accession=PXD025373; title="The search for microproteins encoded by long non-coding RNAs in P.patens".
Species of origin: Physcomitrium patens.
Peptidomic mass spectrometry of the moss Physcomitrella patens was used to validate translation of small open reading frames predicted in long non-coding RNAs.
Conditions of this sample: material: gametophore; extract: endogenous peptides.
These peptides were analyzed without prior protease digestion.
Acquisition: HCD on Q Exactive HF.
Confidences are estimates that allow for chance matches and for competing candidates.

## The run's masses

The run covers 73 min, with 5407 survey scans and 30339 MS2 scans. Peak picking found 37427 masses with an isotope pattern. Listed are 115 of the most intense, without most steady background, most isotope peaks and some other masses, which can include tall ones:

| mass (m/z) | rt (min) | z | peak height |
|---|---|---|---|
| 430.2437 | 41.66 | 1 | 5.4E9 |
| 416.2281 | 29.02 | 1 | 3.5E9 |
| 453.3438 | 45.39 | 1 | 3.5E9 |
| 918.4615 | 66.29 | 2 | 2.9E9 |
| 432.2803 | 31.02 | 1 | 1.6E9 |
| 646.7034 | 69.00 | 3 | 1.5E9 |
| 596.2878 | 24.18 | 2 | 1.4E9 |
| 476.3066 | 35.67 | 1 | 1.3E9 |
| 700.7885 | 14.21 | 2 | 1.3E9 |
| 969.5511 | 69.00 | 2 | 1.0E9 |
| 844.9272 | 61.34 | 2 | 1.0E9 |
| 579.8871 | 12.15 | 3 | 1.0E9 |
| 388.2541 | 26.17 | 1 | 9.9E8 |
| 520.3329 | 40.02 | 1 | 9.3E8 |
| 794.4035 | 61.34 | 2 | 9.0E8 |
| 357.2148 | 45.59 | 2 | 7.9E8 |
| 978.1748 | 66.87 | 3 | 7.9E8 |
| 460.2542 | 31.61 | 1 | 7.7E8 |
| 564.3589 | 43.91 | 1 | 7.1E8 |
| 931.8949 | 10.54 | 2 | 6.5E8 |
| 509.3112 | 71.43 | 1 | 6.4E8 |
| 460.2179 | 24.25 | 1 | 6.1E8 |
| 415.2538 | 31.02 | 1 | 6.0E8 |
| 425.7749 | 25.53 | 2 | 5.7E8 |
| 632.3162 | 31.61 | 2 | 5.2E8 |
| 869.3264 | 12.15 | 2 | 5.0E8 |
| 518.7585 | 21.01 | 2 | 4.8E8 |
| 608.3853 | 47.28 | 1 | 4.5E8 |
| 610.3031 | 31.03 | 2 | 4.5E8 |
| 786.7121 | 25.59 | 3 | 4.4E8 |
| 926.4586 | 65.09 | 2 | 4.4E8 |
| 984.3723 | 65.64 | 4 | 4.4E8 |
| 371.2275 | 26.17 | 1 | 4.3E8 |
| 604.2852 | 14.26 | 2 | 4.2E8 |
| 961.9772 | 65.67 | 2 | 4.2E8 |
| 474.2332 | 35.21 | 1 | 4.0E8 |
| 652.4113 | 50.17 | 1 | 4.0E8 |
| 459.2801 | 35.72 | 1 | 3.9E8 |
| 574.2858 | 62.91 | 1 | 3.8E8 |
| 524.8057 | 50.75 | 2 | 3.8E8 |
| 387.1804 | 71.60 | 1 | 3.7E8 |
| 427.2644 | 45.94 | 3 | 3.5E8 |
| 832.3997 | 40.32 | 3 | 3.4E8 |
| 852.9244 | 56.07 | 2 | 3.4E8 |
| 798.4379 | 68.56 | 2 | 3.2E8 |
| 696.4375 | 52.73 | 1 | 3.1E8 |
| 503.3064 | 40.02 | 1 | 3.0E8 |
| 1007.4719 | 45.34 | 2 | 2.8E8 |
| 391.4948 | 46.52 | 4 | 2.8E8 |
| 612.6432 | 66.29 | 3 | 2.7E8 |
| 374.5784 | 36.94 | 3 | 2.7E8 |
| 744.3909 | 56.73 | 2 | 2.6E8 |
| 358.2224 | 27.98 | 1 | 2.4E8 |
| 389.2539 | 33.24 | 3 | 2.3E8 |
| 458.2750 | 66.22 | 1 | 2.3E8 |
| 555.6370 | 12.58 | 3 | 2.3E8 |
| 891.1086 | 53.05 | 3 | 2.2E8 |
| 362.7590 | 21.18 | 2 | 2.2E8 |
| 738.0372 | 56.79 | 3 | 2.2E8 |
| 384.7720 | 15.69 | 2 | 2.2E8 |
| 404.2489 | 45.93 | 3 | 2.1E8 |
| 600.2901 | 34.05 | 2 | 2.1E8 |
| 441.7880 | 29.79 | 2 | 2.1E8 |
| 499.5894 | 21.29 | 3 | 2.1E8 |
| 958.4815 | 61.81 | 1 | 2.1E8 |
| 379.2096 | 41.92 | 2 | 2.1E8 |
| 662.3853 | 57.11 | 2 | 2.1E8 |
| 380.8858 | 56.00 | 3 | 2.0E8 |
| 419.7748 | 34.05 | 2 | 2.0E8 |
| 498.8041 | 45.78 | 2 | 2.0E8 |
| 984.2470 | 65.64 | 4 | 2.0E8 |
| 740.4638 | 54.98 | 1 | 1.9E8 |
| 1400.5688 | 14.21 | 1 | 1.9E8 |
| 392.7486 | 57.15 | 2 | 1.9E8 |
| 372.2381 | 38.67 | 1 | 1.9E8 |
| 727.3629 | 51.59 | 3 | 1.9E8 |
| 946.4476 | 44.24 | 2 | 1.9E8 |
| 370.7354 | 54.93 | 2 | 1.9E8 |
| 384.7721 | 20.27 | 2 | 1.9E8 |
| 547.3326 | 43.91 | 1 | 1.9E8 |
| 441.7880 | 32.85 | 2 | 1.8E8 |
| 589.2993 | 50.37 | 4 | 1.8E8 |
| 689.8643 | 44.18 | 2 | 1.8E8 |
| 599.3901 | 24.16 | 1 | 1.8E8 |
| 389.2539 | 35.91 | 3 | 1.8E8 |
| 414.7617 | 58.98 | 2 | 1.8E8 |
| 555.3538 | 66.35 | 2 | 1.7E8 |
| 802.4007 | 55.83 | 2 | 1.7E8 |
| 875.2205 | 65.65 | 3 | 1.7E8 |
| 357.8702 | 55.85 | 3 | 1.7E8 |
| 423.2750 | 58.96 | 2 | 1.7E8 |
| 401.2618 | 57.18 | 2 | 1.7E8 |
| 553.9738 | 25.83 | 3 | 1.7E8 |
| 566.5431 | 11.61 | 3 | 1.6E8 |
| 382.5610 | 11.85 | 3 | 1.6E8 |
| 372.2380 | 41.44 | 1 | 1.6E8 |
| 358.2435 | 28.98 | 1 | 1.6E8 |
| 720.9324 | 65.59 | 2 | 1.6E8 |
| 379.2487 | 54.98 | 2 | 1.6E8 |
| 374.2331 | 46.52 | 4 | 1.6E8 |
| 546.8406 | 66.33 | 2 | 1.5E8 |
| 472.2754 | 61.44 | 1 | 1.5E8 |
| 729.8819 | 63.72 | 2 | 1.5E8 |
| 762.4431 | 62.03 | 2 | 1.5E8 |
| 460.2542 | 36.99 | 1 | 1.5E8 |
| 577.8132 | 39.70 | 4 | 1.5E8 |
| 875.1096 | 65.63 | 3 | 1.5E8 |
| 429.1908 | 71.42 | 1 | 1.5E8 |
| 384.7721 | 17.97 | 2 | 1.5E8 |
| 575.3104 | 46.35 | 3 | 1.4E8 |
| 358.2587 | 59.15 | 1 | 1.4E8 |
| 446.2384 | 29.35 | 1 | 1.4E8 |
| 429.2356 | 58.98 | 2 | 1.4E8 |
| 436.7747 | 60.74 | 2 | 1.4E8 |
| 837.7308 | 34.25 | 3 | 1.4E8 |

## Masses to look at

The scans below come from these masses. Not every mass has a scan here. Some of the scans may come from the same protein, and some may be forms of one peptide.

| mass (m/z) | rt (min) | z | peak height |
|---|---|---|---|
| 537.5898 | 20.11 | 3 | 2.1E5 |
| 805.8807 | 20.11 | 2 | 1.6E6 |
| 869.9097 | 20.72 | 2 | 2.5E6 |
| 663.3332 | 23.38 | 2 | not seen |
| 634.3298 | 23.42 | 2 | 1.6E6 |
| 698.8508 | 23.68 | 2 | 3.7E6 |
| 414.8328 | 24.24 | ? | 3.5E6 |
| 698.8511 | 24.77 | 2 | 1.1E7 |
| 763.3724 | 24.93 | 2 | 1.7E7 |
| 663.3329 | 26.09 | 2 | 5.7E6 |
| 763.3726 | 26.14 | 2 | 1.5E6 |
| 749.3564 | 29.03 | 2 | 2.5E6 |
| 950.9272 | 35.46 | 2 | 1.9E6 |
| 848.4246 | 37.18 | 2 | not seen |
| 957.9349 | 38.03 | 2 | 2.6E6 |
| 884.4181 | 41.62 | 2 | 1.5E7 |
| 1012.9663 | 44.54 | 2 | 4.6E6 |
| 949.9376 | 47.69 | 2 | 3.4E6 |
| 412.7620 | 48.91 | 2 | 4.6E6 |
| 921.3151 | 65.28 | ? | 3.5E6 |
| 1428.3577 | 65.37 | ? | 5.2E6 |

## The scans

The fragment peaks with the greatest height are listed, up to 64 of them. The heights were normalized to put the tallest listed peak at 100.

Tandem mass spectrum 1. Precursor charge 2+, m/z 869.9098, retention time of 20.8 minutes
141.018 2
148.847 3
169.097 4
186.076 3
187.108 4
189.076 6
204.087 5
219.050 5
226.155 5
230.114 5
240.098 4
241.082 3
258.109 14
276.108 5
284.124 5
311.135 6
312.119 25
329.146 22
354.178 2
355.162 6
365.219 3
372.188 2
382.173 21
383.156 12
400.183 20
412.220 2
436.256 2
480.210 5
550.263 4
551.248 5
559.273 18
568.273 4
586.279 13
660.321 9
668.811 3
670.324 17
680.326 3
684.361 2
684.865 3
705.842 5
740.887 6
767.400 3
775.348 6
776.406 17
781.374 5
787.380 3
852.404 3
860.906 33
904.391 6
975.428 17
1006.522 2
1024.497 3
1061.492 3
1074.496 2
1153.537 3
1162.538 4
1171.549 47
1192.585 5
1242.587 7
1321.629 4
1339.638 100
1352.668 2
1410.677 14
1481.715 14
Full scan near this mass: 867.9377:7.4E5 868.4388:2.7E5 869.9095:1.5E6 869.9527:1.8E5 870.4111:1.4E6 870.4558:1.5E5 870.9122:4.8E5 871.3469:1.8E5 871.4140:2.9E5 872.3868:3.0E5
Peaks accounted for: 559.273 y5; 660.321 y6; 775.348 y7; 904.391 y8; 975.428 y9; 1074.496 y10; 1171.549 y11; 586.279 y11(2+); 1242.587 y12; 1339.638 y13; 670.324 y13(2+); 1410.677 y14; 705.842 y14(2+); 1481.715 y15; 258.109 b2; 329.146 b3; 400.183 b4; 568.273 b6; 1153.537 y11-H2O; 1321.629 y13-H2O; 240.098 b2-H2O; 241.082 b2-NH3; 311.135 b3-H2O; 312.119 b3-NH3; 382.173 b4-H2O; 383.156 b4-NH3; 480.210 b5-NH3; 550.263 b6-H2O; 551.248 b6-NH3; 1061.492 b11-H2O; 1162.538 b12-H2O; 787.380 b16-H2O(2+); 230.114 a2; 372.188 a4; 860.906 p-H2O(2+); 169.097 internal-AP; 226.155 internal-PK; 365.219 internal-PAPV; 412.220 internal-PKGE; 436.256 internal-PAPVA
Best candidate: QEAAPAPVAEDTPKGEE
P(correct): 99%
Protein: Uncharacterized protein (LOC112274277, A0A2K1IR35)

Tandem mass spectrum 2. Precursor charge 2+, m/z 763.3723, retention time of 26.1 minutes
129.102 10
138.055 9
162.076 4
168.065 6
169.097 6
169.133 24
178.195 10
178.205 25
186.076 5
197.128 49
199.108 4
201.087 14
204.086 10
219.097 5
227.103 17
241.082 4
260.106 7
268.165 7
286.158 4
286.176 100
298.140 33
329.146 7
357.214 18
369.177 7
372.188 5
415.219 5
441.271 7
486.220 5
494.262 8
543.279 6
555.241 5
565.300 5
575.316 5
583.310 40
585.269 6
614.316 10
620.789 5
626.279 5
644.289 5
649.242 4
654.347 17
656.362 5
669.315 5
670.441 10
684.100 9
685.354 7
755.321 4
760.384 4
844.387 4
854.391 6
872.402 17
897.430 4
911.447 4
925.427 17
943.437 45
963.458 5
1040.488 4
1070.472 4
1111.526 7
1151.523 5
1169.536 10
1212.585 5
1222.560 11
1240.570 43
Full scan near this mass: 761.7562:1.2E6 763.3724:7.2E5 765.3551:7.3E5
Peaks accounted for: 286.176 y3; 357.214 y4; 583.310 y6; 654.347 y7; 644.289 b6; 872.402 b8; 943.437 b9; 1040.488 b10; 1169.536 b11; 585.269 b11(2+); 1240.570 b12; 620.789 b12(2+); 669.315 b13(2+); 268.165 y3-H2O; 565.300 y6-H2O; 241.082 b2-H2O; 555.241 b5-H2O; 626.279 b6-H2O; 755.321 b7-H2O; 854.391 b8-H2O; 925.427 b9-H2O; 1151.523 b11-H2O; 1222.560 b12-H2O; 169.097 internal-AP; 169.133 internal-PV-CO; 197.128 internal-PV; 199.108 internal-PE-CO; 201.087 internal-EA; 227.103 internal-PE; 298.140 internal-APE; 369.177 internal-APEA; 494.262 internal-PEAPV
Best candidate: EEAKDAEVAPEAPVA
P(correct): 99%
Protein: Uncharacterized protein (LOC112274277, A0A2K1IR35)

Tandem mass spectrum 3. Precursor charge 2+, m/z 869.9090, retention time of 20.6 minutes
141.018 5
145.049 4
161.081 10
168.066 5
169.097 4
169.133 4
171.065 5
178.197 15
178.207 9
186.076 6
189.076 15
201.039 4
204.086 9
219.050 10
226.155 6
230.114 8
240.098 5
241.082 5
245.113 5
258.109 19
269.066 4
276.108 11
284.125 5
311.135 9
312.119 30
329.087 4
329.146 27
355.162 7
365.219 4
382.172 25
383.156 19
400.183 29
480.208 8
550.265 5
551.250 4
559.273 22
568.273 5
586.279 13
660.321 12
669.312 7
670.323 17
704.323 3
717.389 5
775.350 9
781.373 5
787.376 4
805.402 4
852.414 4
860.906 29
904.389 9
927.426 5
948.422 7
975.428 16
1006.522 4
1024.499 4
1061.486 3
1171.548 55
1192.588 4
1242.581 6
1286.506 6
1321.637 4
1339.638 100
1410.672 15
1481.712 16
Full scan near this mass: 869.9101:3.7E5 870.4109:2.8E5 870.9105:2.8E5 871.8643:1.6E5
The same precursor as scan 1 and at about the same time. Recurring here: scan 1's y9, y11, y11(2+), y12, y13, y13(2+), y14 and y15.
Peaks accounted for: 559.273 y5; 660.321 y6; 775.350 y7; 904.389 y8; 975.428 y9; 1171.548 y11; 586.279 y11(2+); 1242.581 y12; 1339.638 y13; 670.323 y13(2+); 1410.672 y14; 1481.712 y15; 258.109 b2; 329.146 b3; 400.183 b4; 568.273 b6; 1321.637 y13-H2O; 240.098 b2-H2O; 241.082 b2-NH3; 311.135 b3-H2O; 312.119 b3-NH3; 382.172 b4-H2O; 383.156 b4-NH3; 480.208 b5-NH3; 550.265 b6-H2O; 551.250 b6-NH3; 1061.486 b11-H2O; 787.376 b16-H2O(2+); 230.114 a2; 860.906 p-H2O(2+); 169.097 internal-AP; 226.155 internal-PK; 365.219 internal-PAPV
Best candidate: QEAAPAPVAEDTPKGEE
P(correct): 99%
Protein: Uncharacterized protein (LOC112274277, A0A2K1IR35)

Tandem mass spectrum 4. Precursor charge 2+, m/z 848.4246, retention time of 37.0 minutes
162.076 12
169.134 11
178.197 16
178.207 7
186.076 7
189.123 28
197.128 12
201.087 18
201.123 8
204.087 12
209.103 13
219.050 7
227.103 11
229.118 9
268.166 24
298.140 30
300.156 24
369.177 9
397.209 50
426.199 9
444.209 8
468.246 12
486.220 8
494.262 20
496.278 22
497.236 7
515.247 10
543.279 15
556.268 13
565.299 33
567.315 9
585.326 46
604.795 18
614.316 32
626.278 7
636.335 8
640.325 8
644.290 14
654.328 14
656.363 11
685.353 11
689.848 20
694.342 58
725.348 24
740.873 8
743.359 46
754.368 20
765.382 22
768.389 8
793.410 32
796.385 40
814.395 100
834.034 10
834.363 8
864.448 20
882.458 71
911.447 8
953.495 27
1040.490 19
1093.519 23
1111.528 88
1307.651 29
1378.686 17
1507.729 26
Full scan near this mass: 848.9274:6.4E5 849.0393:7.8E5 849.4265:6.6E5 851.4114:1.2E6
Peaks accounted for: 189.123 y2; 585.326 y6; 656.363 y7; 882.458 y9; 953.495 y10; 201.087 b2; 444.209 b4; 515.247 b5; 644.290 b6; 743.359 b7; 814.395 b8; 911.447 b9; 1040.490 b10; 1111.528 b11; 556.268 b11(2+); 604.795 b12(2+); 1307.651 b13; 654.328 b13(2+); 1378.686 b14; 689.848 b14(2+); 1507.729 b15; 754.368 b15(2+); 300.156 y3-H2O; 567.315 y6-H2O; 864.448 y9-H2O; 426.199 b4-H2O; 497.236 b5-H2O; 626.278 b6-H2O; 725.348 b7-H2O; 796.385 b8-H2O; 1093.519 b11-H2O; 169.134 internal-PV-CO; 197.128 internal-PV; 201.123 internal-EV-CO; 227.103 internal-PE; 229.118 internal-EV; 268.166 internal-VAP; 298.140 internal-APE; 369.177 internal-APEA; 397.209 internal-EVAP; 494.262 internal-PEAPV; 496.278 internal-PVAEV; 565.299 internal-PEAPVA
Best candidate: EAKDAEVAPEAPVAEVA
P(correct): 99%
Protein: Uncharacterized protein (LOC112274277, A0A2K1IR35)

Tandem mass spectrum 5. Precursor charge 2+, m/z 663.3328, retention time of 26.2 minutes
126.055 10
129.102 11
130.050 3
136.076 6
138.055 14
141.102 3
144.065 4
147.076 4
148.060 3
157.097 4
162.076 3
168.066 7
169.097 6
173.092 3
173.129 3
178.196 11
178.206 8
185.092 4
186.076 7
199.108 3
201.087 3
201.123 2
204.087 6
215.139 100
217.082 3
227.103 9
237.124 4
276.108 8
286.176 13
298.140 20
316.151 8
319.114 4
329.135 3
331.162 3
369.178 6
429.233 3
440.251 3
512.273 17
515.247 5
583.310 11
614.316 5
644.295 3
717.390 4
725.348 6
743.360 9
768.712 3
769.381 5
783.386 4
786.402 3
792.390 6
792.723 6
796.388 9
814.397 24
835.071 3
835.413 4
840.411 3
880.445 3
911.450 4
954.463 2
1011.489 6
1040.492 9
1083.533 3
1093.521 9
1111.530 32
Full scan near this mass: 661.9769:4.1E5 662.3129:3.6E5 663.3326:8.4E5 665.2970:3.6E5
Compared with scan 4, the neutral mass is about 370.18 Da lighter. The peaks in common include that scan's b2, b5, b6, b7, b8, b9, b10 and b11. Shifted by that mass: that scan's y6 to 215.139 (y2 here), y7 to 286.176 (y3 here), y9 to 512.273 (y5 here), y10 to 583.310 (y6 here).
Peaks accounted for: 215.139 y2; 286.176 y3; 512.273 y5; 583.310 y6; 201.087 b2; 515.247 b5; 644.295 b6; 743.360 b7; 814.397 b8; 911.450 b9; 1040.492 b10; 1111.530 b11; 725.348 b7-H2O; 796.388 b8-H2O; 1093.521 b11-H2O; 173.092 a2; 786.402 a8; 1083.533 a11; 141.102 internal-AP-CO; 169.097 internal-AP; 199.108 internal-PE-CO; 227.103 internal-PE; 298.140 internal-APE; 369.178 internal-APEA
Best candidate: EAKDAEVAPEAPV
P(correct): 99%
Protein: Uncharacterized protein (LOC112274277, A0A2K1IR35)

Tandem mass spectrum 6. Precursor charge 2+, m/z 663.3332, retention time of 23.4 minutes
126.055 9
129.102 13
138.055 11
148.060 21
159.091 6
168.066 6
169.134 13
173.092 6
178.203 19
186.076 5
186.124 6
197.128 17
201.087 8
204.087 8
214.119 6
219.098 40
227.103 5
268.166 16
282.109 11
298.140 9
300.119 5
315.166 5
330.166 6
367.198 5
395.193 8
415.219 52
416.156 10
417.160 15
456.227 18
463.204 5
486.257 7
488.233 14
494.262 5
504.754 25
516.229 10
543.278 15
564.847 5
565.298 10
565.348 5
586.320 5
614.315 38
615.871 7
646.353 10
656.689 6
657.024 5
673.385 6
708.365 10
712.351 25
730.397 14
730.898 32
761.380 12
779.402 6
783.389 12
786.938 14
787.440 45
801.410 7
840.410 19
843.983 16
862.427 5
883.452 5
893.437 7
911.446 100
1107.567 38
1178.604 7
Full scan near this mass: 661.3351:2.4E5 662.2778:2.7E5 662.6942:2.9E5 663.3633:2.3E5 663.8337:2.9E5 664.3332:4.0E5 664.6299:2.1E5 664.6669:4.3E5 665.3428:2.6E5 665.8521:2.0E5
Peaks accounted for: 148.060 y1; 219.098 y2; 415.219 y4; 486.257 y5; 712.351 y7; 783.389 y8; 315.166 b3; 543.278 b5; 614.315 b6; 840.410 b8; 911.446 b9; 456.227 b9(2+); 504.754 b10(2+); 1107.567 b11; 1178.604 b12; 201.087 y2-H2O; 227.103 b2-NH3; 298.140 b3-NH3; 893.437 b9-H2O; 586.320 a6; 883.452 a9; 169.134 internal-PV-CO; 197.128 internal-PV; 268.166 internal-VAP; 395.193 internal-PEAP; 494.262 internal-PEAPV; 565.298 internal-PEAPVA
Best candidate: KDAEVAPEAPVAE
P(correct): 99%
Protein: Uncharacterized protein (LOC112274277, A0A2K1IR35)

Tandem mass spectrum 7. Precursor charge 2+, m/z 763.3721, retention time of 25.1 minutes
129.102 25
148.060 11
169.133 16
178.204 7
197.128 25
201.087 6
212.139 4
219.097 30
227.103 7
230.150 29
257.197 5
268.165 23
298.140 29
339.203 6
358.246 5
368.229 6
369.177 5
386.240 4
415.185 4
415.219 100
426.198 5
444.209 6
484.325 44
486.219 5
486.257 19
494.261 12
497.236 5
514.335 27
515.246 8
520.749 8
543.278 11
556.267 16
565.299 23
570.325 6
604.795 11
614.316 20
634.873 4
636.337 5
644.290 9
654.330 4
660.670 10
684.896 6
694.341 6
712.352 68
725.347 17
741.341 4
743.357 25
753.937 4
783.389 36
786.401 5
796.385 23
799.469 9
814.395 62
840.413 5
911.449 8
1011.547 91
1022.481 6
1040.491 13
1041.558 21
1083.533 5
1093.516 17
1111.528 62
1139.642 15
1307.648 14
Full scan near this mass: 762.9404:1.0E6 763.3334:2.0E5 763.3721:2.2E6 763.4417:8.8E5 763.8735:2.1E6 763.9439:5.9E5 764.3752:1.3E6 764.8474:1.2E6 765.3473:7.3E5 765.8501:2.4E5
Compared with scan 4, the neutral mass is about 170.11 Da lighter. Recurring here: scan 4's b8, b9, b10, b11, b11(2+), b12(2+), b13 and b13(2+). Moved by the same mass: that scan's y6 to 415.219 (y4 here), y7 to 486.257 (y5 here), y9 to 712.352 (y7 here), y10 to 783.389 (y8 here).
Peaks accounted for: 148.060 y1; 219.097 y2; 415.219 y4; 486.257 y5; 712.352 y7; 783.389 y8; 201.087 b2; 444.209 b4; 515.246 b5; 644.290 b6; 743.357 b7; 814.395 b8; 911.449 b9; 1040.491 b10; 520.749 b10(2+); 1111.528 b11; 556.267 b11(2+); 604.795 b12(2+); 1307.648 b13; 654.330 b13(2+); 694.341 y7-H2O; 426.198 b4-H2O; 497.236 b5-H2O; 725.347 b7-H2O; 796.385 b8-H2O; 1022.481 b10-H2O; 1093.516 b11-H2O; 786.401 a8; 1083.533 a11; 169.133 internal-PV-CO; 197.128 internal-PV; 227.103 internal-PE; 268.165 internal-VAP; 298.140 internal-APE; 339.203 internal-APVA; 369.177 internal-APEA; 415.185 internal-DAEV; 494.261 internal-PEAPV; 565.299 internal-PEAPVA
Best candidate: EAKDAEVAPEAPVAE
P(correct): 99%
Protein: Uncharacterized protein (LOC112274277, A0A2K1IR35)
Looks chimeric with: GVTKKPDLSDPVLR (2+), giving 386.240 b4; 484.325 y4; 514.335 b5; 799.469 y7; 1011.547 y9; 1041.558 b10; 1139.642 y10

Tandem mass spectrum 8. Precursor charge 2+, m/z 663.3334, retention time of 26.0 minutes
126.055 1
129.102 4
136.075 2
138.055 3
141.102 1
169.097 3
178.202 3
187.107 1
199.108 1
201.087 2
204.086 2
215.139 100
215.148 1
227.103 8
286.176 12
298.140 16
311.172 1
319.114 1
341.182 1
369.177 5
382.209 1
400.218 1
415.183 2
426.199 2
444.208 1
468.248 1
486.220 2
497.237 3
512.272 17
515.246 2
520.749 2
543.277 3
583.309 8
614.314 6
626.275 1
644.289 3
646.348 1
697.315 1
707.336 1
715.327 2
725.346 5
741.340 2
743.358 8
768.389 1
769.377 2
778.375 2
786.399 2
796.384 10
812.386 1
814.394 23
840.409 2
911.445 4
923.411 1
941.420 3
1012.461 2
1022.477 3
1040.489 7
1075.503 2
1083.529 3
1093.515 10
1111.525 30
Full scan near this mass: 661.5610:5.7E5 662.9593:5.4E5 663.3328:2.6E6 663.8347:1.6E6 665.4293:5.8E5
Same precursor as scan 5 and at about the same time. Shared peaks include scan 5's b8, b9, b10, b11, y2, y3, y5 and y6.
Peaks accounted for: 215.139 y2; 286.176 y3; 512.272 y5; 583.309 y6; 201.087 b2; 444.208 b4; 515.246 b5; 644.289 b6; 743.358 b7; 814.394 b8; 911.445 b9; 1040.489 b10; 520.749 b10(2+); 1111.525 b11; 311.172 b3-H2O; 426.199 b4-H2O; 497.237 b5-H2O; 626.275 b6-H2O; 725.346 b7-H2O; 796.384 b8-H2O; 1022.477 b10-H2O; 1093.515 b11-H2O; 786.399 a8; 1083.529 a11; 141.102 internal-AP-CO; 169.097 internal-AP; 199.108 internal-PE-CO; 227.103 internal-PE; 298.140 internal-APE; 369.177 internal-APEA; 415.183 internal-DAEV
Best candidate: EAKDAEVAPEAPV
P(correct): 99%
Protein: Uncharacterized protein (LOC112274277, A0A2K1IR35)

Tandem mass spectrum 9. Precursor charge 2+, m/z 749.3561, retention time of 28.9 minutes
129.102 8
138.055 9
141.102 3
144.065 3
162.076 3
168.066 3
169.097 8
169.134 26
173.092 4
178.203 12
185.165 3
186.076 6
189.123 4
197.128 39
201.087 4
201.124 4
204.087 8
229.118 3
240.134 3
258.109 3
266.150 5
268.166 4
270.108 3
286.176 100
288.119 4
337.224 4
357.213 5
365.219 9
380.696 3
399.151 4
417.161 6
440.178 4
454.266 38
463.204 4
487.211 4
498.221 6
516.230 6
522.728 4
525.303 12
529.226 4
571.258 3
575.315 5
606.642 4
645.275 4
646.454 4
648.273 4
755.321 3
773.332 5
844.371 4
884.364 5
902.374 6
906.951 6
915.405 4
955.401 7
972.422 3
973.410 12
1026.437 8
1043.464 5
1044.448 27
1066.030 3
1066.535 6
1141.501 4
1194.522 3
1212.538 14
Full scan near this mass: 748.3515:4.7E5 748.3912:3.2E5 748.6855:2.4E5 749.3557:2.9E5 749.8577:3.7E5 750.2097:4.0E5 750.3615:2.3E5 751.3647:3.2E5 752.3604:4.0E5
Peaks accounted for: 189.123 y2; 286.176 y3; 357.213 y4; 454.266 y5; 525.303 y6; 288.119 b3; 417.161 b4; 516.230 b5; 645.275 b6; 773.332 b7; 902.374 b8; 973.410 b9; 1044.448 b10; 1141.501 b11; 1212.538 b12; 268.166 y3-H2O; 270.108 b3-H2O; 399.151 b4-H2O; 498.221 b5-H2O; 755.321 b7-H2O; 884.364 b8-H2O; 955.401 b9-H2O; 1026.437 b10-H2O; 1194.522 b12-H2O; 141.102 internal-AP-CO; 169.097 internal-AP; 169.134 internal-PV-CO; 173.092 internal-AE-CO; 197.128 internal-PV; 201.087 internal-AE; 201.124 internal-EV-CO; 229.118 internal-EV; 240.134 internal-AAP; 258.109 internal-EQ; 266.150 internal-PAP; 365.219 internal-PAPV
Best candidate: ESAEVEQEAAPAPVA
P(correct): 99%
Protein: Uncharacterized protein (LOC112274277, A0A2K1IR35)

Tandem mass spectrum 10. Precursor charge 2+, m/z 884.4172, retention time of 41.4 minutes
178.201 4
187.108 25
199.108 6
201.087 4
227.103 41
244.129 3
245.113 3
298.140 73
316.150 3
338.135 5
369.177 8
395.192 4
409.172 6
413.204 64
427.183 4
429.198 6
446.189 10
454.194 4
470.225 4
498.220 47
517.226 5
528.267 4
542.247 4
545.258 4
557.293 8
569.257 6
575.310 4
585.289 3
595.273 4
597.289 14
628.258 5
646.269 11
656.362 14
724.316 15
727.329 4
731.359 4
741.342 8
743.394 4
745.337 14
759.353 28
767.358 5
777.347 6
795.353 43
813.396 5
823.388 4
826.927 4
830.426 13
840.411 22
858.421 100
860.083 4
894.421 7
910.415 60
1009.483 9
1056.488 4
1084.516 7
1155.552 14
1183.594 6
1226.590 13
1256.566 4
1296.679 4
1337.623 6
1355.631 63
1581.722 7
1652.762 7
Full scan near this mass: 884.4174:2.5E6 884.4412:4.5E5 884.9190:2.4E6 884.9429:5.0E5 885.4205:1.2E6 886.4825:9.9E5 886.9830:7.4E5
Peaks accounted for: 187.108 y2; 316.150 y3; 413.204 y4; 542.247 y5; 910.415 y9; 1009.483 y10; 446.189 b4; 517.226 b5; 646.269 b6; 759.353 b7; 858.421 b8; 1084.516 b10; 1155.552 b11; 1226.590 b12; 1355.631 b13; 1581.722 b15; 1652.762 b16; 298.140 y3-H2O; 395.192 y4-H2O; 595.273 y6-H2O; 795.353 y8-H2O; 628.258 b6-H2O; 741.342 b7-H2O; 840.411 b8-H2O; 1337.623 b13-H2O; 731.359 a7; 830.426 a8; 199.108 internal-PE-CO; 201.087 internal-AE; 227.103 internal-PE; 244.129 internal-KD; 369.177 internal-PEAA; 427.183 internal-AEPE; 429.198 internal-DAEI; 498.220 internal-PEAAE
Best candidate: DSKDAEIVPEAAEPEAP
P(correct): 99%
Protein: Uncharacterized protein (LOC112274277, A0A2K1IR35)

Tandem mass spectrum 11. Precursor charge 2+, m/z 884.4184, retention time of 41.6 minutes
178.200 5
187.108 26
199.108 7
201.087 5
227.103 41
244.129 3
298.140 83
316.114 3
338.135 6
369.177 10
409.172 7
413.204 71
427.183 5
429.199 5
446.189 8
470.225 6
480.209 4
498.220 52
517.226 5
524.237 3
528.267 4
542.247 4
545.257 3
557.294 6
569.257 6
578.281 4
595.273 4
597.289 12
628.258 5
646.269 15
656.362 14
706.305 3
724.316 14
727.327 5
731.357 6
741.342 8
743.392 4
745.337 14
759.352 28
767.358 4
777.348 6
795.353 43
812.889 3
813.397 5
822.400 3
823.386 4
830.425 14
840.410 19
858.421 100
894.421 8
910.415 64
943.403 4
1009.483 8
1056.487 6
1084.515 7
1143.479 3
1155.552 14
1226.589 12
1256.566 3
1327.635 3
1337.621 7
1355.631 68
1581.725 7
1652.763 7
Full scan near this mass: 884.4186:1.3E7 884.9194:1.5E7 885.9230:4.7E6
Same precursor as scan 10 and at about the same time. Shared peaks include scan 10's b13, b15, b16, y2, y4, y5, y9 and y10.
Peaks accounted for: 187.108 y2; 413.204 y4; 542.247 y5; 910.415 y9; 1009.483 y10; 446.189 b4; 517.226 b5; 646.269 b6; 759.352 b7; 858.421 b8; 1084.515 b10; 1155.552 b11; 578.281 b11(2+); 1226.589 b12; 1355.631 b13; 1581.725 b15; 1652.763 b16; 298.140 y3-H2O; 524.237 y5-H2O; 595.273 y6-H2O; 795.353 y8-H2O; 628.258 b6-H2O; 741.342 b7-H2O; 840.410 b8-H2O; 1337.621 b13-H2O; 731.357 a7; 830.425 a8; 1327.635 a13; 199.108 internal-PE-CO; 201.087 internal-AE; 227.103 internal-PE; 244.129 internal-KD; 316.114 internal-DAE; 369.177 internal-PEAA; 427.183 internal-AEPE; 429.199 internal-DAEI; 498.220 internal-PEAAE
Best candidate: DSKDAEIVPEAAEPEAP
P(correct): 99%
Protein: Uncharacterized protein (LOC112274277, A0A2K1IR35)

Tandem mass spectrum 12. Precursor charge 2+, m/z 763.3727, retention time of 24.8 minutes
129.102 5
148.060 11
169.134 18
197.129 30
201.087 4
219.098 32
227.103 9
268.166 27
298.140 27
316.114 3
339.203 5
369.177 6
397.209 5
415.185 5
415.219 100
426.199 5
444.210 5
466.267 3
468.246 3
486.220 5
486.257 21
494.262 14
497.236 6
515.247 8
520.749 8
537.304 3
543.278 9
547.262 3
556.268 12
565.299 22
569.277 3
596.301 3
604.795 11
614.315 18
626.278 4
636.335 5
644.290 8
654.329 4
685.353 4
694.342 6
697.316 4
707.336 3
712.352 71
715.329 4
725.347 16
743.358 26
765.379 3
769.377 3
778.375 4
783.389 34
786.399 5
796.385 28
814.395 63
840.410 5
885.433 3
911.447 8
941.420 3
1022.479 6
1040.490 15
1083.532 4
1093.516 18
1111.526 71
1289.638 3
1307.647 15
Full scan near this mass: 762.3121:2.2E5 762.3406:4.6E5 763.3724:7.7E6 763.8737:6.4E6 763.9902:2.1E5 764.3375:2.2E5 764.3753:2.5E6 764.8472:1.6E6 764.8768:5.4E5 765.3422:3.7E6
The same precursor as scan 7 and at about the same time. The peaks in common include scan 7's b13, b13(2+), y1, y2, y4, y5, y7 and y8.
Peaks accounted for: 148.060 y1; 219.098 y2; 415.219 y4; 486.257 y5; 712.352 y7; 783.389 y8; 201.087 b2; 444.210 b4; 515.247 b5; 644.290 b6; 743.358 b7; 814.395 b8; 911.447 b9; 1040.490 b10; 520.749 b10(2+); 1111.526 b11; 556.268 b11(2+); 604.795 b12(2+); 1307.647 b13; 654.329 b13(2+); 397.209 y4-H2O; 468.246 y5-H2O; 694.342 y7-H2O; 765.379 y8-H2O; 426.199 b4-H2O; 497.236 b5-H2O; 626.278 b6-H2O; 725.347 b7-H2O; 796.385 b8-H2O; 1022.479 b10-H2O; 1093.516 b11-H2O; 547.262 b11-H2O(2+); 1289.638 b13-H2O; 786.399 a8; 1083.532 a11; 169.134 internal-PV-CO; 197.129 internal-PV; 227.103 internal-PE; 268.166 internal-VAP; 298.140 internal-APE; 316.114 internal-DAE; 339.203 internal-APVA; 369.177 internal-APEA; 415.185 internal-DAEV; 494.262 internal-PEAPV; 565.299 internal-PEAPVA
Best candidate: EAKDAEVAPEAPVAE
P(correct): 99%
Protein: Uncharacterized protein (LOC112274277, A0A2K1IR35)

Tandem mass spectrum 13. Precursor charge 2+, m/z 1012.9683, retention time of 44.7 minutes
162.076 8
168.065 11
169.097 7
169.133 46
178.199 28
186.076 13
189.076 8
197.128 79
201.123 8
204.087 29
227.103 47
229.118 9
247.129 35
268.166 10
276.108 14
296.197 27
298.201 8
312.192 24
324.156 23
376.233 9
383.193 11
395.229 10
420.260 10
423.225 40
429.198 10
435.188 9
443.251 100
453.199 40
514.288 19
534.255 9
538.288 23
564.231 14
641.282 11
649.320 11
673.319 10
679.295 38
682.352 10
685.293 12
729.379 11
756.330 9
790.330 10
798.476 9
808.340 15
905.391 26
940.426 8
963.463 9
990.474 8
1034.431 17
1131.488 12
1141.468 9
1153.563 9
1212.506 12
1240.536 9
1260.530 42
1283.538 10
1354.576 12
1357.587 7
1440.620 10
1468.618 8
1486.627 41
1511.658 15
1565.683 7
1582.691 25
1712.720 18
Peaks accounted for: 247.129 y2; 443.251 y4; 514.288 y5; 229.118 b2; 940.426 b9; 1240.536 b12; 1440.620 b14; 1511.658 b15; 1582.691 b16; 201.123 a2; 268.166 internal-VPA; 296.197 internal-PVV; 383.193 internal-PAVD; 641.282 internal-PAVDEE
Best candidate: EVPAVDEEANGEEAAAPVVE
P(correct): 85%
Alternative assignments: EIPAVDEEGNAEDAAAPVVE (5%)
The evidence is split between these peptides.
Protein: Uncharacterized protein (LOC112274277, A0A2K1IR35)

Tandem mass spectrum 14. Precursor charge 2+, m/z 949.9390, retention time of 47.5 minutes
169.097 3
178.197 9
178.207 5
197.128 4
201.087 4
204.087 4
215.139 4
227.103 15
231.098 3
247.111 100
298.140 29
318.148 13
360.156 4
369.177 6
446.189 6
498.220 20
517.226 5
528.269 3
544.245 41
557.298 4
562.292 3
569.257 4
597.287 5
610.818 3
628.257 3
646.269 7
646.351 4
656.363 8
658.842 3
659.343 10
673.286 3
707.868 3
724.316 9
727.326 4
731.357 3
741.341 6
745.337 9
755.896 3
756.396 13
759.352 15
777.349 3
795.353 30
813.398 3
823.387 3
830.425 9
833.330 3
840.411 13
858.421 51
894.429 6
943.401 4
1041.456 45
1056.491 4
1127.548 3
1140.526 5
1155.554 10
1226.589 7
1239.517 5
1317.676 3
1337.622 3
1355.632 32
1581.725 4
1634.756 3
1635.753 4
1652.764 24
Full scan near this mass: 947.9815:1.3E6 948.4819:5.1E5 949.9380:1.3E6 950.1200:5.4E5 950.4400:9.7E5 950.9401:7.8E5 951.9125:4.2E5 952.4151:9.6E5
Against scan 11, the neutral mass is about 131.04 Da heavier. The peaks in common include that scan's b6, b7, b8, b11, b12, b13, b15 and b16. Shifted by that mass: that scan's y2 to 318.148 (y3 here), y4 to 544.245 (y5 here), y5 to 673.286 (y6 here), y9 to 1041.456 (y10 here), y10 to 1140.526 (y11 here).
Peaks accounted for: 247.111 y2; 318.148 y3; 544.245 y5; 673.286 y6; 1041.456 y10; 1140.526 y11; 446.189 b4; 517.226 b5; 646.269 b6; 759.352 b7; 858.421 b8; 1155.554 b11; 1226.589 b12; 1355.632 b13; 1581.725 b15; 1652.764 b16; 628.257 b6-H2O; 741.341 b7-H2O; 840.411 b8-H2O; 1337.622 b13-H2O; 1634.756 b16-H2O; 1635.753 b16-NH3; 731.357 a7; 830.425 a8; 169.097 internal-AP; 197.128 internal-VP; 201.087 internal-AE; 227.103 internal-PE; 298.140 internal-PEA; 369.177 internal-PEAA; 498.220 internal-PEAAE
Best candidate: DSKDAEIVPEAAEPEAPM
P(correct): 99%
Protein: Uncharacterized protein (LOC112274277, A0A2K1IR35)

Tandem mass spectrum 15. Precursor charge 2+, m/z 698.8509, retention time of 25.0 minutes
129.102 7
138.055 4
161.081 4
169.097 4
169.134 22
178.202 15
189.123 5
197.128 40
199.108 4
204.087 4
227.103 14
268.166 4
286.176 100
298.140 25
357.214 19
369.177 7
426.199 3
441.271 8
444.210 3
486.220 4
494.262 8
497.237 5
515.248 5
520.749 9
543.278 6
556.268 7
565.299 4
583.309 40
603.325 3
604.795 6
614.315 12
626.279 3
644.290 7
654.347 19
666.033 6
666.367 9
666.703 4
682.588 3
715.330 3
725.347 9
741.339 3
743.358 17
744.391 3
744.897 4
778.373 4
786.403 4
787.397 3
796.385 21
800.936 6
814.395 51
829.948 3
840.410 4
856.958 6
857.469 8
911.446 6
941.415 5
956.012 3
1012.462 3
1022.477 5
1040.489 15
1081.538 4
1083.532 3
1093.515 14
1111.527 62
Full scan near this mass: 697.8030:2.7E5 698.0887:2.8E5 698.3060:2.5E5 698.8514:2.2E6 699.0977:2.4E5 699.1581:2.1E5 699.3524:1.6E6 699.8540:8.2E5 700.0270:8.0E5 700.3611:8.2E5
Against scan 8, this peptide measures about 71.04 Da heavier. Shared peaks include scan 8's b5, b6, b7, b8, b9, b10, b10(2+) and b11. Moved by the same mass: scan 8's y2 to 286.176 (y3 here), y3 to 357.214 (y4 here), y5 to 583.309 (y6 here), y6 to 654.347 (y7 here).
Peaks accounted for: 189.123 y2; 286.176 y3; 357.214 y4; 583.309 y6; 654.347 y7; 444.210 b4; 515.248 b5; 644.290 b6; 743.358 b7; 814.395 b8; 911.446 b9; 1040.489 b10; 520.749 b10(2+); 1111.527 b11; 556.268 b11(2+); 604.795 b12(2+); 268.166 y3-H2O; 565.299 y6-H2O; 426.199 b4-H2O; 497.237 b5-H2O; 626.279 b6-H2O; 725.347 b7-H2O; 796.385 b8-H2O; 1022.477 b10-H2O; 1093.515 b11-H2O; 786.403 a8; 1083.532 a11; 169.097 internal-AP; 169.134 internal-PV-CO; 197.128 internal-PV; 199.108 internal-PE-CO; 227.103 internal-PE; 298.140 internal-APE; 369.177 internal-APEA; 494.262 internal-PEAPV
Best candidate: EAKDAEVAPEAPVA
P(correct): 99%
Protein: Uncharacterized protein (LOC112274277, A0A2K1IR35)

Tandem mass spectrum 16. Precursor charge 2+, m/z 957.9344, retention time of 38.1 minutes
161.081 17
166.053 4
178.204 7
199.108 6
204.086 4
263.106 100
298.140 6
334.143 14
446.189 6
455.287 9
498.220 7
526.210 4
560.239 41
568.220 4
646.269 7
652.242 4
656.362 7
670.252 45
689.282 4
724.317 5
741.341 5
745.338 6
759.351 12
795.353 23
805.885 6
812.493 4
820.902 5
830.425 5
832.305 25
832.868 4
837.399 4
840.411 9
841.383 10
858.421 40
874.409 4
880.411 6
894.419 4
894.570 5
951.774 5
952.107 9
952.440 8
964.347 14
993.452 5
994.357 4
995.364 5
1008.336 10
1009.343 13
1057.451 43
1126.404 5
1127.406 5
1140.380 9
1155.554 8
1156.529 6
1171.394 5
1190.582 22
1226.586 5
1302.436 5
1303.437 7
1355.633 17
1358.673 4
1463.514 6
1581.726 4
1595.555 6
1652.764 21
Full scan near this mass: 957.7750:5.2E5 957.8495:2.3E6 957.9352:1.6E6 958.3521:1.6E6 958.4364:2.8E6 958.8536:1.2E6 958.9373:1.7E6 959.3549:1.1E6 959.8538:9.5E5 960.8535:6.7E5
Compared with scan 14, the neutral mass is about 15.99 Da heavier. Recurring here: scan 14's b6, b7, b8, b11, b12, b13, b15 and b16. Shifted by that mass: that scan's y2 to 263.106, y3 to 334.143, y5 to 560.239, y6 to 689.282, y10 to 1057.451.
Peaks accounted for: 166.053 y1; 263.106 y2; 334.143 y3; 560.239 y5; 689.282 y6; 1057.451 y10; 1156.529 y11; 446.189 b4; 646.269 b6; 759.351 b7; 858.421 b8; 1155.554 b11; 1226.586 b12; 1355.633 b13; 1581.726 b15; 1652.764 b16; 199.108 y2-CH4SO; 993.452 y10-CH4SO; 741.341 b7-H2O; 840.411 b8-H2O; 830.425 a8; 298.140 internal-PEA; 498.220 internal-PEAAE
Best candidate: DSKDAEIVPEAAEPEAPM(ox)
P(correct): 99%
Protein: Uncharacterized protein (LOC112274277, A0A2K1IR35)

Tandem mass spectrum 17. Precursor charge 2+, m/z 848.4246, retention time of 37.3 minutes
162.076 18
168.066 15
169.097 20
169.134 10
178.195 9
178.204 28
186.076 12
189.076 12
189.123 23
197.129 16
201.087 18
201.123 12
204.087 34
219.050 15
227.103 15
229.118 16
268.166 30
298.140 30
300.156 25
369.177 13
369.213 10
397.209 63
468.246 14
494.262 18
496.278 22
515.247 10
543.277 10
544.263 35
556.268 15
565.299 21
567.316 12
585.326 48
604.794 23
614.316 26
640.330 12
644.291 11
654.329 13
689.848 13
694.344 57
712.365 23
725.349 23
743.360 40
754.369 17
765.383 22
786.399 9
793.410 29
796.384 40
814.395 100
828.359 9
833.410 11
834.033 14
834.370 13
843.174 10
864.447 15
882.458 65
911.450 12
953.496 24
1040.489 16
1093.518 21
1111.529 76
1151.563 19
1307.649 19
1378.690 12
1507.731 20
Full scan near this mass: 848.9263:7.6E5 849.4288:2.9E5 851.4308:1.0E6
Same precursor as scan 4 and at about the same time. Recurring here: that scan's b14, b14(2+), b15, b15(2+), y2, y6, y9 and y10.
Peaks accounted for: 189.123 y2; 585.326 y6; 882.458 y9; 953.496 y10; 201.087 b2; 515.247 b5; 644.291 b6; 743.360 b7; 814.395 b8; 911.450 b9; 1040.489 b10; 1111.529 b11; 556.268 b11(2+); 604.794 b12(2+); 1307.649 b13; 654.329 b13(2+); 1378.690 b14; 689.848 b14(2+); 1507.731 b15; 754.369 b15(2+); 300.156 y3-H2O; 567.316 y6-H2O; 864.447 y9-H2O; 725.349 b7-H2O; 796.384 b8-H2O; 1093.518 b11-H2O; 786.399 a8; 169.097 internal-AP; 169.134 internal-PV-CO; 197.129 internal-PV; 201.123 internal-EV-CO; 227.103 internal-PE; 229.118 internal-EV; 268.166 internal-VAP; 298.140 internal-APE; 369.177 internal-APEA; 397.209 internal-EVAP; 494.262 internal-PEAPV; 496.278 internal-PVAEV; 565.299 internal-PEAPVA
Best candidate: EAKDAEVAPEAPVAEVA
P(correct): 99%
Protein: Uncharacterized protein (LOC112274277, A0A2K1IR35)

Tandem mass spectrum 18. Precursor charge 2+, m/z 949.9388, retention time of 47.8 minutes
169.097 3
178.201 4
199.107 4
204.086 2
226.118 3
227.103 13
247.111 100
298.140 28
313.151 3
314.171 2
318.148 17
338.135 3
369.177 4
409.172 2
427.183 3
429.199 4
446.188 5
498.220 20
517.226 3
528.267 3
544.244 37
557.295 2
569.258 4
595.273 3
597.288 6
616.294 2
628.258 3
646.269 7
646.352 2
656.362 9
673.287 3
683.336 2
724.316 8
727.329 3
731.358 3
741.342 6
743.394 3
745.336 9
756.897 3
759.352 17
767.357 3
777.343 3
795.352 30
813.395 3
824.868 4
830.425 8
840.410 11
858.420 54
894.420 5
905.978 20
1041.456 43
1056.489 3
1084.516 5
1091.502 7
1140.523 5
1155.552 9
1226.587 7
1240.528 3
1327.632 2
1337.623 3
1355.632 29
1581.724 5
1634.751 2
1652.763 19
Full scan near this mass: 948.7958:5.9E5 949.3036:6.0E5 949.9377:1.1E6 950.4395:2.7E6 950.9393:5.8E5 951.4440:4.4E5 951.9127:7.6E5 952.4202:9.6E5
Same precursor as scan 14 and at about the same time. Recurring here: that scan's b15, b16, y2, y3, y5, y6, y10 and y11.
Peaks accounted for: 247.111 y2; 318.148 y3; 544.244 y5; 673.287 y6; 1041.456 y10; 1140.523 y11; 446.188 b4; 517.226 b5; 646.269 b6; 759.352 b7; 858.420 b8; 1084.516 b10; 1155.552 b11; 1226.587 b12; 1355.632 b13; 1581.724 b15; 1652.763 b16; 313.151 b3-H2O; 628.258 b6-H2O; 741.342 b7-H2O; 840.410 b8-H2O; 1337.623 b13-H2O; 1634.751 b16-H2O; 731.358 a7; 830.425 a8; 1327.632 a13; 169.097 internal-AP; 199.107 internal-PE-CO; 227.103 internal-PE; 298.140 internal-PEA; 314.171 internal-AEI; 369.177 internal-PEAA; 427.183 internal-AEPE; 429.199 internal-DAEI; 498.220 internal-PEAAE; 595.273 internal-PEAAEP
Best candidate: DSKDAEIVPEAAEPEAPM
P(correct): 99%
Protein: Uncharacterized protein (LOC112274277, A0A2K1IR35)

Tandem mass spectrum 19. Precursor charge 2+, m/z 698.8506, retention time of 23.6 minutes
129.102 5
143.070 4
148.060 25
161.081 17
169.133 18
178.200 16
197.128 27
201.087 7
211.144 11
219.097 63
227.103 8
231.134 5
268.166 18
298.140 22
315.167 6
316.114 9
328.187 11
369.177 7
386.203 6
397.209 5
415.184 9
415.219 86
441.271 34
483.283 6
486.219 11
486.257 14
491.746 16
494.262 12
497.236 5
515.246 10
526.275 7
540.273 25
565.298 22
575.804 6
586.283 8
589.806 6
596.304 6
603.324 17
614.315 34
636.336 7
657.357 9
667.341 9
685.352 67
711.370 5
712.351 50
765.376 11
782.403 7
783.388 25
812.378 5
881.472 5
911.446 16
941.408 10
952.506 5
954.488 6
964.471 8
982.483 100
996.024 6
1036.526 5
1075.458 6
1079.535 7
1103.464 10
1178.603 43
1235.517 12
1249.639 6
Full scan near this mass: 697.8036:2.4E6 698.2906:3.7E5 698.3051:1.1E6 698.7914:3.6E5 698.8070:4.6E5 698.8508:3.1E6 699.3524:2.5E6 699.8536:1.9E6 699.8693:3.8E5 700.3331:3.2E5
Against scan 6, this peptide measures about 71.03 Da heavier. Shared peaks include scan 6's y1, y2, y4, y5, y7 and y8. Shifted by that mass: that scan's b3 to 386.203 (b4 here), b5 to 614.315 (b6 here), b6 to 685.352 (b7 here), b8 to 911.446 (b9 here), b9 to 982.483 (b10 here).
Peaks accounted for: 148.060 y1; 219.097 y2; 415.219 y4; 486.257 y5; 712.351 y7; 783.388 y8; 315.167 b3; 386.203 b4; 515.246 b5; 614.315 b6; 685.352 b7; 782.403 b8; 911.446 b9; 982.483 b10; 491.746 b10(2+); 1079.535 b11; 540.273 b11(2+); 1178.603 b12; 589.806 b12(2+); 1249.639 b13; 201.087 y2-H2O; 397.209 y4-H2O; 298.140 b3-NH3; 369.177 b4-NH3; 497.236 b5-H2O; 596.304 b6-H2O; 667.341 b7-H2O; 765.376 b8-NH3; 964.471 b10-H2O; 657.357 a7; 954.488 a10; 169.133 internal-PV-CO; 197.128 internal-PV; 227.103 internal-PE; 268.166 internal-VAP; 316.114 internal-DAE; 415.184 internal-DAEV; 494.262 internal-PEAPV; 565.298 internal-PEAPVA
Best candidate: AKDAEVAPEAPVAE
P(correct): 99%
Protein: Uncharacterized protein (LOC112274277, A0A2K1IR35)

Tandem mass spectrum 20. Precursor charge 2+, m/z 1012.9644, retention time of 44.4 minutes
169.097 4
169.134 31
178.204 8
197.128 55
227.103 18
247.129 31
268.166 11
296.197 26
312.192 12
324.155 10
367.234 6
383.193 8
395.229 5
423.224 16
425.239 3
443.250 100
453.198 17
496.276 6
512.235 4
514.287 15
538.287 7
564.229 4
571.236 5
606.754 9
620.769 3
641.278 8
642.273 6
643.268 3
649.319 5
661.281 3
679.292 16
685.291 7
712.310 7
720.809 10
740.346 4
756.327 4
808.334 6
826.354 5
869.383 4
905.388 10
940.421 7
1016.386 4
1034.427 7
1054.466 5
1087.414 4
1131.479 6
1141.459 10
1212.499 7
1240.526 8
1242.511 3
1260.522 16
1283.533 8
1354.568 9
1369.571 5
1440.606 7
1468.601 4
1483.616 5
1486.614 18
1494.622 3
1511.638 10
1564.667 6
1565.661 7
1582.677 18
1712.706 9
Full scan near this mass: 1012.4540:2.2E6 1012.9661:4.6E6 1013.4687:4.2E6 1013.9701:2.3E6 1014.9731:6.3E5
Same precursor as scan 13 and at about the same time. Recurring here: that scan's b9, b12, b14, b15, b16, y2, y4 and y5.
Peaks accounted for: 247.129 y2; 443.250 y4; 514.287 y5; 496.276 b5; 740.346 b7; 869.383 b8; 940.421 b9; 1054.466 b10; 1240.526 b12; 1369.571 b13; 1440.606 b14; 1511.638 b15; 1582.677 b16; 425.239 y4-H2O; 1494.622 b15-NH3; 1564.667 b16-H2O; 1565.661 b16-NH3; 268.166 internal-VPA; 296.197 internal-PVV; 367.234 internal-VPAV; 383.193 internal-PAVD; 512.235 internal-PAVDE; 641.278 internal-PAVDEE
Best candidate: EVPAVDEEANGEEAAAPVVE
P(correct): 98%
Protein: Uncharacterized protein (LOC112274277, A0A2K1IR35)

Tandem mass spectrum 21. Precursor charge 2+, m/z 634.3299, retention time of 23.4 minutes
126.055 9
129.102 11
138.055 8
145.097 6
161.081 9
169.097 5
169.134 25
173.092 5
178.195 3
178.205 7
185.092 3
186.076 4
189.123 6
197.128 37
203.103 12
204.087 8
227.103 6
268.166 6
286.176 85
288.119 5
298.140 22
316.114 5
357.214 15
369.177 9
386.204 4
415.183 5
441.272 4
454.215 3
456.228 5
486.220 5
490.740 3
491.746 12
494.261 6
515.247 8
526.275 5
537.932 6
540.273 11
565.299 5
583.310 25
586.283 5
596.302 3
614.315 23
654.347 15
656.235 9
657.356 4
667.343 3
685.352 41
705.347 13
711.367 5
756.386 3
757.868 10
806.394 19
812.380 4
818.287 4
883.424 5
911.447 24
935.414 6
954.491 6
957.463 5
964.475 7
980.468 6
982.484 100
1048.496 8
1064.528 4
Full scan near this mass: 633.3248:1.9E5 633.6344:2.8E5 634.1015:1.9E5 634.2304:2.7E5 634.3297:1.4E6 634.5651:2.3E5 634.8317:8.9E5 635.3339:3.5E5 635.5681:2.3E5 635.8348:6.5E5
Compared with scan 19, this peptide measures about 129.04 Da lighter. Shared peaks include scan 19's b4, b5, b6, b7, b9, b10, b10(2+) and b11(2+). Moved by the same mass: that scan's y4 to 286.176 (y3 here), y5 to 357.214 (y4 here), y7 to 583.310 (y6 here), y8 to 654.347 (y7 here).
Peaks accounted for: 189.123 y2; 286.176 y3; 357.214 y4; 583.310 y6; 654.347 y7; 386.204 b4; 515.247 b5; 614.315 b6; 685.352 b7; 911.447 b9; 456.228 b9(2+); 982.484 b10; 491.746 b10(2+); 540.273 b11(2+); 268.166 y3-H2O; 565.299 y6-H2O; 298.140 b3-NH3; 369.177 b4-NH3; 596.302 b6-H2O; 667.343 b7-H2O; 964.475 b10-H2O; 657.356 a7; 954.491 a10; 169.097 internal-AP; 169.134 internal-PV-CO; 197.128 internal-PV; 227.103 internal-PE; 316.114 internal-DAE; 415.183 internal-DAEV; 494.261 internal-PEAPV
Best candidate: AKDAEVAPEAPVA
P(correct): 99%
Protein: Uncharacterized protein (LOC112274277, A0A2K1IR35)

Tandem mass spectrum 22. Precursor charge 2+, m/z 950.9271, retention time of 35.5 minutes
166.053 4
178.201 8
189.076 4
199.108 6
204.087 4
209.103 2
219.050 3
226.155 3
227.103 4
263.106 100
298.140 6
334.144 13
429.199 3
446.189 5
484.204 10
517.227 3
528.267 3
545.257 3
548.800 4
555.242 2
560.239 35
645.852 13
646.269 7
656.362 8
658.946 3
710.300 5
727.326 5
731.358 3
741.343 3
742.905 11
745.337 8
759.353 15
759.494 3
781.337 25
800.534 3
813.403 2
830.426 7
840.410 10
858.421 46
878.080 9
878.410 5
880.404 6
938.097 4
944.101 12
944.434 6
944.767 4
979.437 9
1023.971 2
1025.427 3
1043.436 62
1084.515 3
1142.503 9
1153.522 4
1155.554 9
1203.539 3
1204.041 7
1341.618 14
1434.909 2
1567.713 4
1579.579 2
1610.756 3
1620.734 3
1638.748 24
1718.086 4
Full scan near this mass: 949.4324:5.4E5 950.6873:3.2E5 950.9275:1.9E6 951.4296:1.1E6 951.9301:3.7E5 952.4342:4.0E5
Peaks accounted for: 166.053 y1; 263.106 y2; 334.144 y3; 560.239 y5; 1043.436 y10; 1142.503 y11; 446.189 b4; 517.227 b5; 646.269 b6; 759.353 b7; 858.421 b8; 1084.515 b10; 1155.554 b11; 1341.618 b13; 1567.713 b15; 1638.748 b16; 199.108 y2-CH4SO; 979.437 y10-CH4SO; 1025.427 y10-H2O; 741.343 b7-H2O; 840.410 b8-H2O; 1620.734 b16-H2O; 731.358 a7; 830.426 a8; 1610.756 a16; 227.103 internal-PE; 298.140 internal-PEA; 429.199 internal-DAEI; 484.204 internal-PEAGE
Best candidate: DSKDAEIVPEAGEPEAPM(ox)
P(correct): 99%
Protein: Uncharacterized protein (LOC112274277, A0A2K1IR35)

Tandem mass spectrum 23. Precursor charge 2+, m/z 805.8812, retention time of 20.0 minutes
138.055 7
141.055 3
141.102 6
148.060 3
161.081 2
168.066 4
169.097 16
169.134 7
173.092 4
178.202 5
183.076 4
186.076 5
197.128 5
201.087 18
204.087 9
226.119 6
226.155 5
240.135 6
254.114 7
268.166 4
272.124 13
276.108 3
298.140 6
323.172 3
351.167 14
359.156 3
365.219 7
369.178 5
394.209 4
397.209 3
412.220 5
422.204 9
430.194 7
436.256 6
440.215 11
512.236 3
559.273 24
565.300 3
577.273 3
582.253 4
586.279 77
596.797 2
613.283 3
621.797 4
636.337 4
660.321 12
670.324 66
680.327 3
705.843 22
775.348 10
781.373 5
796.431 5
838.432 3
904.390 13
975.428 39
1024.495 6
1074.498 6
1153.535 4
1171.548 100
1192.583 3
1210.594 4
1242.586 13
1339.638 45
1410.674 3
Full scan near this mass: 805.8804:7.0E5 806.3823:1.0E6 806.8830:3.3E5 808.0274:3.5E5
Compared with scan 3, the neutral mass is about 128.06 Da lighter. Shared peaks include scan 3's y8, y9, y11, y11(2+), y12, y13, y13(2+) and y14. Shifted by that mass: scan 3's b3 to 201.087 (b2 here), b4 to 272.124 (b3 here), b6 to 440.215 (b5 here).
Peaks accounted for: 148.060 y1; 559.273 y5; 660.321 y6; 775.348 y7; 904.390 y8; 975.428 y9; 1074.498 y10; 1171.548 y11; 586.279 y11(2+); 1242.586 y12; 621.797 y12(2+); 1339.638 y13; 670.324 y13(2+); 1410.674 y14; 705.843 y14(2+); 201.087 b2; 272.124 b3; 369.178 b4; 440.215 b5; 636.337 b7; 1153.535 y11-H2O; 577.273 y11-H2O(2+); 613.283 y12-NH3(2+); 183.076 b2-H2O; 254.114 b3-H2O; 351.167 b4-H2O; 422.204 b5-H2O; 173.092 a2; 412.220 a5; 141.102 internal-AP-CO; 169.097 internal-AP; 169.134 internal-PV-CO; 197.128 internal-PV; 226.155 internal-PK; 240.135 internal-AAP; 268.166 internal-APV; 365.219 internal-PAPV; 397.209 internal-PVAE; 436.256 internal-PAPVA; 512.236 internal-PVAED; 565.300 internal-PAPVAE
Best candidate: EAAPAPVAEDTPKGEE
P(correct): 99%
Protein: Uncharacterized protein (LOC112274277, A0A2K1IR35)

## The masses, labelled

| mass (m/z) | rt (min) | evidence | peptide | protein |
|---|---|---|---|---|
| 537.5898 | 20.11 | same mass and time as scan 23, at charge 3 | EAAPAPVAEDTPKGEE | Uncharacterized protein (A0A2K1IR35) |
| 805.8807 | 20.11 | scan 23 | EAAPAPVAEDTPKGEE | Uncharacterized protein (A0A2K1IR35) |
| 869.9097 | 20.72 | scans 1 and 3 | QEAAPAPVAEDTPKGEE | Uncharacterized protein (A0A2K1IR35) |
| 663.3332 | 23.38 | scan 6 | KDAEVAPEAPVAE | Uncharacterized protein (A0A2K1IR35) |
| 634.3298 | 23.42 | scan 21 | AKDAEVAPEAPVA | Uncharacterized protein (A0A2K1IR35) |
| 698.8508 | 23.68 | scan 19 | AKDAEVAPEAPVAE | Uncharacterized protein (A0A2K1IR35) |
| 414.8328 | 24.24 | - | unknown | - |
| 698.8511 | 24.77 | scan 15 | EAKDAEVAPEAPVA | Uncharacterized protein (A0A2K1IR35) |
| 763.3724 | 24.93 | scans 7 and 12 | EAKDAEVAPEAPVAE | Uncharacterized protein (A0A2K1IR35) |
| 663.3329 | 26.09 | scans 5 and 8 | EAKDAEVAPEAPV | Uncharacterized protein (A0A2K1IR35) |
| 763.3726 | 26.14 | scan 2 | EEAKDAEVAPEAPVA | Uncharacterized protein (A0A2K1IR35) |
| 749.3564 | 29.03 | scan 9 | ESAEVEQEAAPAPVA | Uncharacterized protein (A0A2K1IR35) |
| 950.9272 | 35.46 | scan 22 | DSKDAEIVPEAGEPEAPM(ox) | Uncharacterized protein (A0A2K1IR35) |
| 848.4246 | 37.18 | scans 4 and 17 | EAKDAEVAPEAPVAEVA | Uncharacterized protein (A0A2K1IR35) |
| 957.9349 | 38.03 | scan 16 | DSKDAEIVPEAAEPEAPM(ox) | Uncharacterized protein (A0A2K1IR35) |
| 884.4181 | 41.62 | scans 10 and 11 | DSKDAEIVPEAAEPEAP | Uncharacterized protein (A0A2K1IR35) |
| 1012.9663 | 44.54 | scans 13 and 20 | EVPAVDEEANGEEAAAPVVE | Uncharacterized protein (A0A2K1IR35) |
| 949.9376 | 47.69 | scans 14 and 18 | DSKDAEIVPEAAEPEAPM | Uncharacterized protein (A0A2K1IR35) |
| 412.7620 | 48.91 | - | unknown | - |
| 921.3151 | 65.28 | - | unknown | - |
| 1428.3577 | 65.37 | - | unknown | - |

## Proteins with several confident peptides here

- Scans 1, 2, 3, 4, 5, 6, 7, 8, 9, 10, 11, 12, 13, 14, 15, 16, 17, 18, 19, 20, 21, 22 and 23: 15 peptides of Uncharacterized protein (LOC112274277, A0A2K1IR35). These scans cover residues 2740-2754, 2787-2804, 2858-2874, 2879-2915 and 3006-3023 of its 3761 residues.